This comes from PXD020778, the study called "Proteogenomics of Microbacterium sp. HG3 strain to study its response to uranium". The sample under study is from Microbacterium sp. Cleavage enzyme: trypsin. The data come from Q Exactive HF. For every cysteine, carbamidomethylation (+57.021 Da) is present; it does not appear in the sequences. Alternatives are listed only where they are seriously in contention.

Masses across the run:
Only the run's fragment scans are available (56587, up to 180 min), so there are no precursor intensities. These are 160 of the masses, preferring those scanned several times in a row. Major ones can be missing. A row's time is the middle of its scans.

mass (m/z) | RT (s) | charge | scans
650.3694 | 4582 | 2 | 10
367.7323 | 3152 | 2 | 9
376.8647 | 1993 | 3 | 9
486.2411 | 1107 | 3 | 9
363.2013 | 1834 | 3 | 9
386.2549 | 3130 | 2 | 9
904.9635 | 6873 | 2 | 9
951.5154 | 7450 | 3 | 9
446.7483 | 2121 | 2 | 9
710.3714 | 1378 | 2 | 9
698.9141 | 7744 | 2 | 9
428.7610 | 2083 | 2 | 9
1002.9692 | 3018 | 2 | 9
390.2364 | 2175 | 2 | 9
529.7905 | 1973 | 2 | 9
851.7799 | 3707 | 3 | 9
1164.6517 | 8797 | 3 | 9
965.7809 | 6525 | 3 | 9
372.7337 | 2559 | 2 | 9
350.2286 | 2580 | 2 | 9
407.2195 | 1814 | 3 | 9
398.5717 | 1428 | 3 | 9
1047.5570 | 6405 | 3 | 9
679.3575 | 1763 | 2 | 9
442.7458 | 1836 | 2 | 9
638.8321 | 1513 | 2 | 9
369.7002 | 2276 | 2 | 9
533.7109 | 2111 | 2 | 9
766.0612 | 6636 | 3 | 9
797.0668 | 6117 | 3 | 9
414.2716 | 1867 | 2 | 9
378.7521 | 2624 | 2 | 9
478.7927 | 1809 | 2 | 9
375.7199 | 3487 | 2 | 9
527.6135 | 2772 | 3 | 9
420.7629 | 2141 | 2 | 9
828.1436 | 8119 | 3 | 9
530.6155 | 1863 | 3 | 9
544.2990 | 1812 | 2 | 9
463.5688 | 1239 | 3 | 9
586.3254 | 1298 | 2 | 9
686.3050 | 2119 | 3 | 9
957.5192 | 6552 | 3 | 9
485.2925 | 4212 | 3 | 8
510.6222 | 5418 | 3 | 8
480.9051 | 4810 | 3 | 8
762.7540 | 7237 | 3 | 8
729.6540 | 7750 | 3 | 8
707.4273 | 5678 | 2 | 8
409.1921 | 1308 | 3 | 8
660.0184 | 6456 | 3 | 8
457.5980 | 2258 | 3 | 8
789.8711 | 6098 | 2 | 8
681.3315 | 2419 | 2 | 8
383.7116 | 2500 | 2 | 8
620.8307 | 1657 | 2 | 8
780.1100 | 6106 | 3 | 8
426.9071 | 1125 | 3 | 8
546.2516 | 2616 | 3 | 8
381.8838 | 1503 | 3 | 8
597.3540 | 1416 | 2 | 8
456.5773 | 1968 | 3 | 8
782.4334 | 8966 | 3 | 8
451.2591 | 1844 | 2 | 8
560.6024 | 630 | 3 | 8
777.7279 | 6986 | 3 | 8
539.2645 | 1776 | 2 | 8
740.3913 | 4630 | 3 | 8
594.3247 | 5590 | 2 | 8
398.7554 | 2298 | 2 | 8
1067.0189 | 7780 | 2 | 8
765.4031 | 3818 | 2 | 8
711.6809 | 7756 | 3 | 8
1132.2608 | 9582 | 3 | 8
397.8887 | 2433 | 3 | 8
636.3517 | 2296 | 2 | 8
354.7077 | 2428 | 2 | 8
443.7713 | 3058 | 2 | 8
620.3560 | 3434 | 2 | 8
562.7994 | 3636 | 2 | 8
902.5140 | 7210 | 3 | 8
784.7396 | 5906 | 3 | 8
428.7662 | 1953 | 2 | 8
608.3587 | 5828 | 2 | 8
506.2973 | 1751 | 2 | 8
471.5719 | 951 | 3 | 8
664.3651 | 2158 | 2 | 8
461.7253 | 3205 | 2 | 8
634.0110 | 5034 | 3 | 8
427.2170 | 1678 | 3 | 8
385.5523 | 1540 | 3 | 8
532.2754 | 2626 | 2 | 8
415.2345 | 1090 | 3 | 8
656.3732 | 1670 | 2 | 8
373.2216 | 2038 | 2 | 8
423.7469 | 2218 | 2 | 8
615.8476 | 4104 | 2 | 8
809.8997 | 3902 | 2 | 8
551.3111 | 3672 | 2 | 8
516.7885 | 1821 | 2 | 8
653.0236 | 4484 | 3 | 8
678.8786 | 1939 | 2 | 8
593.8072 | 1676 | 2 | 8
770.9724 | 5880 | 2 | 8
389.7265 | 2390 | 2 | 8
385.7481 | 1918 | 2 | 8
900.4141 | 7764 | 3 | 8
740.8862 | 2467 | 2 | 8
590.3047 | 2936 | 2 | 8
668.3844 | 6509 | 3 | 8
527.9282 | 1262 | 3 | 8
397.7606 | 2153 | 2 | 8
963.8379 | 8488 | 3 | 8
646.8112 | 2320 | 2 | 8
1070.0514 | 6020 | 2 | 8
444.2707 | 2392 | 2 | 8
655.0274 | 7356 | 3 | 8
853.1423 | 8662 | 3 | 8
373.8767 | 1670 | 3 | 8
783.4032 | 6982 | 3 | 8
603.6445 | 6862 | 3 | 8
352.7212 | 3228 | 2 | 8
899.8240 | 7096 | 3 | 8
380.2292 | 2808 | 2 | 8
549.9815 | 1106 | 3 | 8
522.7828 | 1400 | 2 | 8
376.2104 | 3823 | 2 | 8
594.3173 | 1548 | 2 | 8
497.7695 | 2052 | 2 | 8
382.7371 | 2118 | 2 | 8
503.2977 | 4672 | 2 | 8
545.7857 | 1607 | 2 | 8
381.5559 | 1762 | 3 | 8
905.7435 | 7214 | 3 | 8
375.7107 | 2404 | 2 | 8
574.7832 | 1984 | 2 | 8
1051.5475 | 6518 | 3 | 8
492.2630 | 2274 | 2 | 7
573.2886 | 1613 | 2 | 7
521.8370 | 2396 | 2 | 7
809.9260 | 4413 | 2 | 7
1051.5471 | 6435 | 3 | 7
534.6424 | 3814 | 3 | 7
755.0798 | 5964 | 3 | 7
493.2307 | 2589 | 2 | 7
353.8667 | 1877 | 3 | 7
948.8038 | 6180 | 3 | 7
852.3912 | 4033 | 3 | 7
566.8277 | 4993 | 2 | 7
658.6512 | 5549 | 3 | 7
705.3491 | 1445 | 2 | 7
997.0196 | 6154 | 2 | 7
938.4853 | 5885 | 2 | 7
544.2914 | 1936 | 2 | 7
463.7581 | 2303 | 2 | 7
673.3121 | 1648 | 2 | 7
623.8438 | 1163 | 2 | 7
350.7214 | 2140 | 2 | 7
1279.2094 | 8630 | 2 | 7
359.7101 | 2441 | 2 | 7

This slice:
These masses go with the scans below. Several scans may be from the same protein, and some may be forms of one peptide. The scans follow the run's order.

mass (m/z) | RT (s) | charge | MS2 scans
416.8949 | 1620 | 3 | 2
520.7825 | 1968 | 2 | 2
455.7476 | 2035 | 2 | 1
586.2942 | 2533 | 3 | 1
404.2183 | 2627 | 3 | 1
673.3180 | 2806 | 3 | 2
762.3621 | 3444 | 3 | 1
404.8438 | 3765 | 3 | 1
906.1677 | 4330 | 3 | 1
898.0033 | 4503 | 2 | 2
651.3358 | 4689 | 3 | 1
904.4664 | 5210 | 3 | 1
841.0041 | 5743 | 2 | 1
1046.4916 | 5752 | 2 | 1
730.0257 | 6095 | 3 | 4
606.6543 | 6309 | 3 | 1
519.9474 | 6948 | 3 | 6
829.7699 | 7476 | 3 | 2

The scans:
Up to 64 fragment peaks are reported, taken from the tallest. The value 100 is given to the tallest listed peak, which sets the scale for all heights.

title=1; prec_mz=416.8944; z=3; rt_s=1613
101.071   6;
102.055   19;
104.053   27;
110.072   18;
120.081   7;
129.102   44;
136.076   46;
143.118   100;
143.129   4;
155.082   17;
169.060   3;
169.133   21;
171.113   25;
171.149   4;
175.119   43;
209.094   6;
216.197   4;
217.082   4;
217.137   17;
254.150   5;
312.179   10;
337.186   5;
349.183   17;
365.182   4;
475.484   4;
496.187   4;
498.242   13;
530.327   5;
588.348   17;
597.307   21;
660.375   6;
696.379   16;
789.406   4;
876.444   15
Labelled peaks:
mz,ion
143.118,a2
175.119,y1
171.113,b2
597.307,y5
102.055,imm E
110.072,imm H
155.082,internal-PG
696.379,y6
498.242,y4
312.179,y2
254.150,internal-PGV
ID: GIEPGVVVGEHR
Match confidence: high

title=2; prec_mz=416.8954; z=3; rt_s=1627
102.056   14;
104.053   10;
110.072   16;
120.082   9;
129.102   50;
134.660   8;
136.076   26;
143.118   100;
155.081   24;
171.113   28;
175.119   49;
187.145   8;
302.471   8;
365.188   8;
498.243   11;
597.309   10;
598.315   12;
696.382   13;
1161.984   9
Same precursor as scan 1 and at about the same time. Recurring here: scan 1's b2, y1, y4, y5 and y6.
Labelled peaks:
mz,ion
143.118,a2
175.119,y1
171.113,b2
155.081,internal-PG
110.072,imm H
102.056,imm E
696.382,y6
498.243,y4
597.309,y5
ID: GIEPGVVVGEHR
Match confidence: fairly high

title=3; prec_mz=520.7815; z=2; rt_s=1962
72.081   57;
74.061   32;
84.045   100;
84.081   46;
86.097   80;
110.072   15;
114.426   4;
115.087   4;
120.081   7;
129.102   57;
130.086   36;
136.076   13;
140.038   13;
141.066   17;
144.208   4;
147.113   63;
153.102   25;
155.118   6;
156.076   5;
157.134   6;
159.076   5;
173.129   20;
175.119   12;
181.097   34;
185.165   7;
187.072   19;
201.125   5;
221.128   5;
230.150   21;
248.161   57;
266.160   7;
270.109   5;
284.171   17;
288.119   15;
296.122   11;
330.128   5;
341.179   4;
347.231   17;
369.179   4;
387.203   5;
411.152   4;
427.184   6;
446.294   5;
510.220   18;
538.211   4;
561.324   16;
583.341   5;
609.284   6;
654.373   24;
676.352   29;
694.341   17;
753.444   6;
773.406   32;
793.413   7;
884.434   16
Labelled peaks:
mz,ion
86.097,imm L/I
147.113,y1
129.102,y1-H2O
72.081,imm V
84.081,imm K-NH3
130.086,y1-NH3
74.061,imm T
654.373,y5
187.072,b2
284.171,y2
110.072,imm H
288.119,b3
266.160,y2-H2O
753.444,y6
270.109,b3-H2O
159.076,a2
583.341,y4
369.179,b4-H2O
ID: ADTVALWHK
Match confidence: high

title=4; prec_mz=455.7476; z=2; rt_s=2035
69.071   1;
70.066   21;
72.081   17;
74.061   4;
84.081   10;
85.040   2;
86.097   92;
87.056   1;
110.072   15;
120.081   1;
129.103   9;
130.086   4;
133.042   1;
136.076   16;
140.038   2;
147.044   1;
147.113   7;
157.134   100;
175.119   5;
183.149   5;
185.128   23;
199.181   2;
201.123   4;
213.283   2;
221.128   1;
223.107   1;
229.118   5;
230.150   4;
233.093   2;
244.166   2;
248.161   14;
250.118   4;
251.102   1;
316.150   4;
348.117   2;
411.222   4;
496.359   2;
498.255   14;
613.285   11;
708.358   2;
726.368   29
Labelled peaks:
mz,ion
157.134,a2
86.097,imm L/I
726.368,y6
185.128,b2
136.076,imm Y
498.255,y4
248.161,y2
613.285,y5
84.081,imm K-NH3
129.103,y1-H2O
147.113,y1
229.118,internal-LD
230.150,y2-H2O
74.061,imm T
316.150,internal-LDS
201.123,internal-LD-CO
411.222,y3
130.086,y1-NH3
233.093,internal-SY-H2O
708.358,y6-H2O
251.102,internal-SY
223.107,internal-SY-CO
ID: AILDSYTK
Match confidence: high

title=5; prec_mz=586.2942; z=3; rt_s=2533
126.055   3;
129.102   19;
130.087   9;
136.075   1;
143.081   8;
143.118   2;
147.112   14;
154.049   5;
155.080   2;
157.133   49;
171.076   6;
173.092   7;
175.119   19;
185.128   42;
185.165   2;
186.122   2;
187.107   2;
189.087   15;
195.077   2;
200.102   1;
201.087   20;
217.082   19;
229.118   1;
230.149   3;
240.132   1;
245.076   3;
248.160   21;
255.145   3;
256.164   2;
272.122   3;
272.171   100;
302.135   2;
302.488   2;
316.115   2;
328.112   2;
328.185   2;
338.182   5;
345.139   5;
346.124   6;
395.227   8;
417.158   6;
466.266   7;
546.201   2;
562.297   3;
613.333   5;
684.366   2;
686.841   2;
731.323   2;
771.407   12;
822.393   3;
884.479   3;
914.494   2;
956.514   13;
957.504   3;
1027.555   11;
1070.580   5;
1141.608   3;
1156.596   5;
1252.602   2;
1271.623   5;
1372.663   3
Labelled peaks:
mz,ion
157.133,a2
185.128,b2
248.160,y2
201.087,internal-AE
129.102,y1-H2O
217.082,internal-TD
189.087,internal-TD-CO
147.112,y1
956.514,y9
771.407,y7
1027.555,y10
130.087,y1-NH3
143.081,internal-AA
395.227,y3
173.092,internal-AE-CO
466.266,y4
346.124,internal-ETD
417.158,internal-AETD
1271.623,y12
613.333,y5
1156.596,y11
272.122,internal-AAE
230.149,y2-H2O
1372.663,y13
822.393,y16++
245.076,internal-DE
256.164,b3
684.366,y6
328.112,internal-ETD-H2O
302.135,internal-AET
316.115,internal-DEA
186.122,internal-GK
686.841,y13++
ID: IAAETDEAGKSAFAFTK
Match confidence: high

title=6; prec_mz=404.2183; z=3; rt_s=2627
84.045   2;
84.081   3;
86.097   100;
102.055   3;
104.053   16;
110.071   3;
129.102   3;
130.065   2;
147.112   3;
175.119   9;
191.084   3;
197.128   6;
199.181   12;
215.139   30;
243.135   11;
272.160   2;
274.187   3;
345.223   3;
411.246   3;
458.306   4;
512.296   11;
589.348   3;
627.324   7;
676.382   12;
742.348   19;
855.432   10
Labelled peaks:
mz,ion
86.097,imm L/I
215.139,a2
742.348,y6
243.135,b2
512.296,y4
855.432,y7
175.119,y1
627.324,y5
102.055,imm E
110.071,imm H
274.187,y2
411.246,y3
84.045,imm E-H2O
ID: LELLDDTHVR
Match confidence: high

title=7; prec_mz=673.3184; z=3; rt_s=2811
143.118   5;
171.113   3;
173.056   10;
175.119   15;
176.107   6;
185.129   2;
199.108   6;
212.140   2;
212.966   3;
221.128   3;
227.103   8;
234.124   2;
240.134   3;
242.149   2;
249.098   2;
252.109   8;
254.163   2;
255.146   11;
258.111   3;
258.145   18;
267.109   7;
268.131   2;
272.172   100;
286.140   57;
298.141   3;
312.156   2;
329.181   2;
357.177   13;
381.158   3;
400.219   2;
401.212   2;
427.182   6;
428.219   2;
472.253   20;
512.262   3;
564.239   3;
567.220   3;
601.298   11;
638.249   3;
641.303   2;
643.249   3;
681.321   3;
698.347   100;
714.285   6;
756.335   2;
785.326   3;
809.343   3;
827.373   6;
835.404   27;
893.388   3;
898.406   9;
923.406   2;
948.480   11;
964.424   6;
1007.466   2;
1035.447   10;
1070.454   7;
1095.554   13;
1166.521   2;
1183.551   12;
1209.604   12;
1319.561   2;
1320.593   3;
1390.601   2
Labelled peaks:
mz,ion
272.172,y2
698.347,y6
286.140,b3
835.404,y7
472.253,y4
258.145,a3
175.119,y1
357.177,b4
1095.554,y9
1209.604,y10
1183.551,b11
948.480,y8
601.298,y5
255.146,y2-NH3
173.056,b2
252.109,internal-HN
227.103,internal-PE
1070.454,b10
267.109,internal-EH
427.182,internal-PEAE
199.108,internal-PE-CO
143.118,internal-GL-CO
258.111,internal-AAD
681.321,y6-NH3
809.343,b8
171.113,internal-GL
512.262,internal-HNFL
1320.593,b12
298.141,internal-PEA
400.219,a5
185.129,internal-LA
401.212,y3
329.181,a4
249.098,internal-EH-H2O
268.131,b3-H2O
242.149,internal-GLA
254.163,y2-H2O
428.219,b5
1166.521,b11-NH3
ID: DGLAADEHNFLHPEAEPR
Match confidence: high

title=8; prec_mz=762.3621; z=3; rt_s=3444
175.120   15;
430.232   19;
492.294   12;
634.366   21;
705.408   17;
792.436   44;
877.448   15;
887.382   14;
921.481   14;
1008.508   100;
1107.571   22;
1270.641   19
Labelled peaks:
mz,ion
1008.508,y10
792.436,y8
1107.571,y11
634.366,y6
1270.641,y12
705.408,y7
175.120,y1
921.481,y9
887.382,b8
492.294,y4
ID: YGFHGTSHQYVSESAAAFLGR
Match confidence: high

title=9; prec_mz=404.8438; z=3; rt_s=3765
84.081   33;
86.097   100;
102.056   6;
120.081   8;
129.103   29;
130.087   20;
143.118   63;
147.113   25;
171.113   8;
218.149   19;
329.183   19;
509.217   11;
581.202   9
Labelled peaks: none made
ID: not identified

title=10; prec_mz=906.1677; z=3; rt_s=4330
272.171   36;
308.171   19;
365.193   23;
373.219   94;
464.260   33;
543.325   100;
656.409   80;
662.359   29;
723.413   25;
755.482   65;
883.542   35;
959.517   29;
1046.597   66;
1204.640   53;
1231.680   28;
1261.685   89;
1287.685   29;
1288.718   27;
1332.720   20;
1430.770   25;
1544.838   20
Labelled peaks:
mz,ion
543.325,y5
373.219,y3
1261.685,y12
656.409,y6
1046.597,y9
755.482,y7
272.171,y2
883.542,y8
662.359,b6
959.517,b9
1287.685,b13
1332.720,y13
ID: VPLSQHPTVTLGGPAGGTYQVIGITPR
Match confidence: fairly high

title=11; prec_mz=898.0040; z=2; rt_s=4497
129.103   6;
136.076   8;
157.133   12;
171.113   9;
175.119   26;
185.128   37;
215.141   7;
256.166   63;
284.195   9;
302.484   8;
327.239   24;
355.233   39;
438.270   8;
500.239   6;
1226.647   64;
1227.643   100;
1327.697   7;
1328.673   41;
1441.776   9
Labelled peaks:
mz,ion
1226.647,y11
256.166,b3
355.233,b4
185.128,b2
175.119,y1
327.239,a4
157.133,a2
284.195,internal-LAV
171.113,internal-AV
1327.697,y12
215.141,internal-IT
ID: ALAVITPGTTPELIQDR
Match confidence: fairly high

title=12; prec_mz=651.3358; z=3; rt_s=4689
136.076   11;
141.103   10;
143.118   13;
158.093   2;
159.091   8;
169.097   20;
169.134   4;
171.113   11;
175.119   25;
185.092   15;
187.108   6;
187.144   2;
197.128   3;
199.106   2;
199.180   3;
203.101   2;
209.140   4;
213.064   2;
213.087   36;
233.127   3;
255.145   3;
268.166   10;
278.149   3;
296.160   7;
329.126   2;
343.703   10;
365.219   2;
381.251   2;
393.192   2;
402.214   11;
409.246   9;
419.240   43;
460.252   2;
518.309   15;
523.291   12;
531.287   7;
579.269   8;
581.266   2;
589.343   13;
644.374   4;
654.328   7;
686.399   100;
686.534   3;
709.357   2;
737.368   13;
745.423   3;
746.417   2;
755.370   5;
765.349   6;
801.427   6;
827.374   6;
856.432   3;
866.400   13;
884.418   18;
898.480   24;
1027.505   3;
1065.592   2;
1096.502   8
Labelled peaks:
mz,ion
686.399,y6
419.240,y3
213.087,internal-PD
175.119,y1
898.480,y8
169.097,internal-AP
185.092,internal-PD-CO
518.309,y4
143.118,a2
589.343,y5
523.291,internal-PPTIN
171.113,b2
402.214,y3-NH3
141.103,internal-AP-CO
268.166,b3
343.703,y6++
409.246,internal-PPTI
654.328,internal-PPTINM
296.160,internal-PPT
801.427,y7
169.134,internal-VP-CO
278.149,internal-PPT-H2O
197.128,internal-VP
158.093,y1-NH3
365.219,b4
199.106,internal-PT
ID: VAPPTINMTEPDPAVPFR
Match confidence: high

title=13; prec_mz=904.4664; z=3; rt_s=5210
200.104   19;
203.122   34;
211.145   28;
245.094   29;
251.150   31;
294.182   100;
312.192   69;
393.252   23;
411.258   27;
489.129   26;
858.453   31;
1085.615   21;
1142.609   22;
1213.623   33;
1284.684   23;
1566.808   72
Labelled peaks:
mz,ion
294.182,internal-PLT-H2O
1566.808,y15
312.192,internal-PLT
203.122,a2
1213.623,y11
858.453,y7
411.258,internal-PLTV
1284.684,y12
1142.609,y10
200.104,internal-AAG
ID: VMPLTVPM(ox)LM(ox)PNAAAGNLSLQFHAR
Match confidence: very low
Competing matches: VM(ox)PLTVPM(ox)LMPNAAAGNLSLQFHAR (very low); VM(ox)PLTVPMLM(ox)PNAAAGNLSLQFHAR (very low)

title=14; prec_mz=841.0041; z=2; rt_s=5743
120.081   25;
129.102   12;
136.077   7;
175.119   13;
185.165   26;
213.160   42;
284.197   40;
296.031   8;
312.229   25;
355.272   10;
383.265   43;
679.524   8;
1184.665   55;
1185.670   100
Labelled peaks:
mz,ion
1185.670,y11 isotope
1184.665,y11
383.265,b4
213.160,b2
284.197,internal-IVA
185.165,a2
312.229,b3
175.119,y1
355.272,a4
ID: VIVALPSSGLLVNELR with an M+1 precursor
Match confidence: medium
Competing matches: VIVALPSSGLLVN(deam)ELR (very low)

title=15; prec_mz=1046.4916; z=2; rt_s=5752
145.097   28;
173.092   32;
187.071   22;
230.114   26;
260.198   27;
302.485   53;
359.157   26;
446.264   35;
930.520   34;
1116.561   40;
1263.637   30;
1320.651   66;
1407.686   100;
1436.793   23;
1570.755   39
Labelled peaks:
mz,ion
1407.686,y13
1320.651,y12
1116.561,y10
1570.755,y14
446.264,y4
930.520,y8
173.092,b2
1263.637,y11
145.097,a2
260.198,y2
230.114,b3
359.157,b4
187.071,internal-GE
ID: TAGEYYSGFADWNAIGELK
Match confidence: high

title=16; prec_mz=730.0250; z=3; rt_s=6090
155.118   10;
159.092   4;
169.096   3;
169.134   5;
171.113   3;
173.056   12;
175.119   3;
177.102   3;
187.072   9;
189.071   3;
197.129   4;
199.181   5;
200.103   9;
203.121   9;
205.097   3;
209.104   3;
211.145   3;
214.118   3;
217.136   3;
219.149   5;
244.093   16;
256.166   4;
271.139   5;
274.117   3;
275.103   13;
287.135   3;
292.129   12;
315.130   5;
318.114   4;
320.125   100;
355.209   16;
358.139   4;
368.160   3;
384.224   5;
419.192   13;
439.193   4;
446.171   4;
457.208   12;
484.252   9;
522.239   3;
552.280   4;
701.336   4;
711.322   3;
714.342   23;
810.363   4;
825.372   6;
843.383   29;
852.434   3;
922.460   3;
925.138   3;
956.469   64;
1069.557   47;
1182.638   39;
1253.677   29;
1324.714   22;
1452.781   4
Labelled peaks:
mz,ion
320.125,b3
956.469,y8
1069.557,y9
1182.638,y10
843.383,y7
1253.677,y11
714.342,y6
1324.714,y12
244.093,internal-GEG
355.209,y3
419.192,b4
173.056,b2
292.129,a3
200.103,internal-GAA
484.252,y4
187.072,internal-GE
825.372,y7-H2O
271.139,internal-GAAA
315.130,internal-GEGA
1452.781,y14
318.114,internal-MGE
256.166,internal-AAL
205.097,internal-GF
209.104,internal-HA
189.071,internal-MG
177.102,internal-GF-CO
214.118,internal-AAA
ID: DGFVMGEGAAALILETEEHAK
Match confidence: high

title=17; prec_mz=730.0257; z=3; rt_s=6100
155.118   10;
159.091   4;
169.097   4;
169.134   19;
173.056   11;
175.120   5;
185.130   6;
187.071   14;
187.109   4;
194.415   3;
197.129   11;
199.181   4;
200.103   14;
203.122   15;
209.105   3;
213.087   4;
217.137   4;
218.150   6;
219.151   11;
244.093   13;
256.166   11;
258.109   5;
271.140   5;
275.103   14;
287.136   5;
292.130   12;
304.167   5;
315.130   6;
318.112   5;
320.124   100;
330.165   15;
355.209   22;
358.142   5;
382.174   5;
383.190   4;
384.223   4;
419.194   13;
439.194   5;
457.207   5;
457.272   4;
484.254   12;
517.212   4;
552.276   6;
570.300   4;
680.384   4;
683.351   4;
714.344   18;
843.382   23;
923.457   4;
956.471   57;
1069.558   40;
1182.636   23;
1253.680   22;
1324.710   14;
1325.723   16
The same precursor as scan 16 and at about the same time. Shared peaks include that scan's y4, y6, y7, y8, y9, y10, y11 and y12.
Labelled peaks:
mz,ion
320.124,b3
956.471,y8
1069.558,y9
843.382,y7
1182.636,y10
355.209,y3
1253.680,y11
714.344,y6
1325.723,y12 isotope
1324.710,y12
187.071,internal-GE
200.103,internal-GAA
419.194,b4
244.093,internal-GEG
484.254,y4
292.130,a3
256.166,internal-AAL
173.056,b2
315.130,internal-GEGA
185.130,internal-AL
218.150,y2
271.140,internal-GAAA
318.112,internal-MGE
258.109,internal-EGA
304.167,internal-GFV
209.105,internal-HA
ID: DGFVMGEGAAALILETEEHAK
Match confidence: high

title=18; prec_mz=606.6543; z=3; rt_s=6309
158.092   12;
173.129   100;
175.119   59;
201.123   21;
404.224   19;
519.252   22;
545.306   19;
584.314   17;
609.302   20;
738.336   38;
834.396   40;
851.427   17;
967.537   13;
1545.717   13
Labelled peaks:
mz,ion
175.119,y1
834.396,y7-NH3
738.336,y6
609.302,y5
404.224,b7-H2O++
851.427,y7
584.314,b5
967.537,b9
158.092,y1-NH3
ID: ARENILQAAIEAFSER
Match confidence: fairly high

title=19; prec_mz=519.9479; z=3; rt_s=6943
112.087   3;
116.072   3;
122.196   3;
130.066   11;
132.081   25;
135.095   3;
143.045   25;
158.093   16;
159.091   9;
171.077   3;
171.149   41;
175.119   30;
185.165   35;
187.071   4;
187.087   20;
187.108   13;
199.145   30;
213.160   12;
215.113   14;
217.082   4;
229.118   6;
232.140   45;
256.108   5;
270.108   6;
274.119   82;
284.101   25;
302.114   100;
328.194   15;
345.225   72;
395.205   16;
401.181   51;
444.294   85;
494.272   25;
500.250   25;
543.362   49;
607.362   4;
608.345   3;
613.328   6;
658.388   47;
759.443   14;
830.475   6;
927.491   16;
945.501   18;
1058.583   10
Labelled peaks:
mz,ion
302.114,b2
444.294,y4
274.119,a2
345.225,y3
401.181,b3
543.362,y5
658.388,y6
232.140,y2
171.149,internal-VV-CO
185.165,internal-VI-CO
175.119,y1
199.145,internal-VV
284.101,b2-H2O
500.250,b4
945.501,y9
927.491,y9-H2O
158.093,y1-NH3
328.194,y3-NH3
215.113,y2-NH3
759.443,y7
213.160,internal-VI
1058.583,y10
159.091,imm W
830.475,y8
229.118,internal-ID
217.082,internal-TD
187.071,internal-DA
112.087,imm R-NH3
ID: DWVVIDATDVVLGR
Match confidence: high

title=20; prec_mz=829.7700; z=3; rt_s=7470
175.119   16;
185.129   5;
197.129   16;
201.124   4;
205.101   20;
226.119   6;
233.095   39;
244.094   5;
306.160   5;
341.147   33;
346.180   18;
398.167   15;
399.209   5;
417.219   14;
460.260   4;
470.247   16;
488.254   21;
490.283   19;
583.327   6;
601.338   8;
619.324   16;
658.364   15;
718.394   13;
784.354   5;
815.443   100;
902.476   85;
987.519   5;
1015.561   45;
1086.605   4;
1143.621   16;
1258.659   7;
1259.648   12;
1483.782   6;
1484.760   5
Labelled peaks: none made
ID: no peptide assigned

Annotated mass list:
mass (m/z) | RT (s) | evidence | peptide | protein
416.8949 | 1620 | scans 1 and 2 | GIEPGVVVGEHR | -
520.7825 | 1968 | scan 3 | ADTVALWHK | 2-methylcitrate dehydratase (A0AAJ5VAD7)
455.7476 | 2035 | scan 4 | AILDSYTK | 2-methylcitrate dehydratase (A0AAJ5VAD7)
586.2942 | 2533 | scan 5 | IAAETDEAGKSAFAFTK | -
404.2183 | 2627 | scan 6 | LELLDDTHVR | -
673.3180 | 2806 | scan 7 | DGLAADEHNFLHPEAEPR | -
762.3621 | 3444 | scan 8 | YGFHGTSHQYVSESAAAFLGR | -
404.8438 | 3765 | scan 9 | not assigned | -
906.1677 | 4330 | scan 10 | VPLSQHPTVTLGGPAGGTYQVIGITPR | -
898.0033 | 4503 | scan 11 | ALAVITPGTTPELIQDR | -
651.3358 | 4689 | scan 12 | VAPPTINMTEPDPAVPFR | 3-oxoacyl-[acyl-carrier-protein] synthase 2 (A0AAJ6AT20)
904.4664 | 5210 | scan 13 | VMPLTVPM(ox)LM(ox)PNAAAGNLSLQFHAR (only a guess) | 3-oxoacyl-[acyl-carrier-protein] synthase 2 (A0AAJ6AT20), if the peptide is right
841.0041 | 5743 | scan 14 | VIVALPSSGLLVNELR with an M+1 precursor (uncertain) | -
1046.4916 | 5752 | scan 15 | TAGEYYSGFADWNAIGELK | -
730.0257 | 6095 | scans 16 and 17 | DGFVMGEGAAALILETEEHAK | 3-oxoacyl-[acyl-carrier-protein] synthase 2 (A0AAJ6AT20)
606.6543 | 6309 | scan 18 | ARENILQAAIEAFSER | -
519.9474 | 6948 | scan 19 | DWVVIDATDVVLGR | rplM
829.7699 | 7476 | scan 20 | not assigned | -

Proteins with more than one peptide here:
- Scans 3 and 4: 2 peptides of 2-methylcitrate dehydratase (PWF71_15145, A0AAJ5VAD7, Microbacterium maritypicum). These scans cover residues 281-288 and 384-392 of its 508 residues.
- Scans 12, 16 and 17: 2 peptides of 3-oxoacyl-[acyl-carrier-protein] synthase 2 (PWF71_07505, A0AAJ6AT20, Microbacterium maritypicum). These scans cover residues 226-246 and 360-377 of its 412 residues. Scan 13 may belong here too.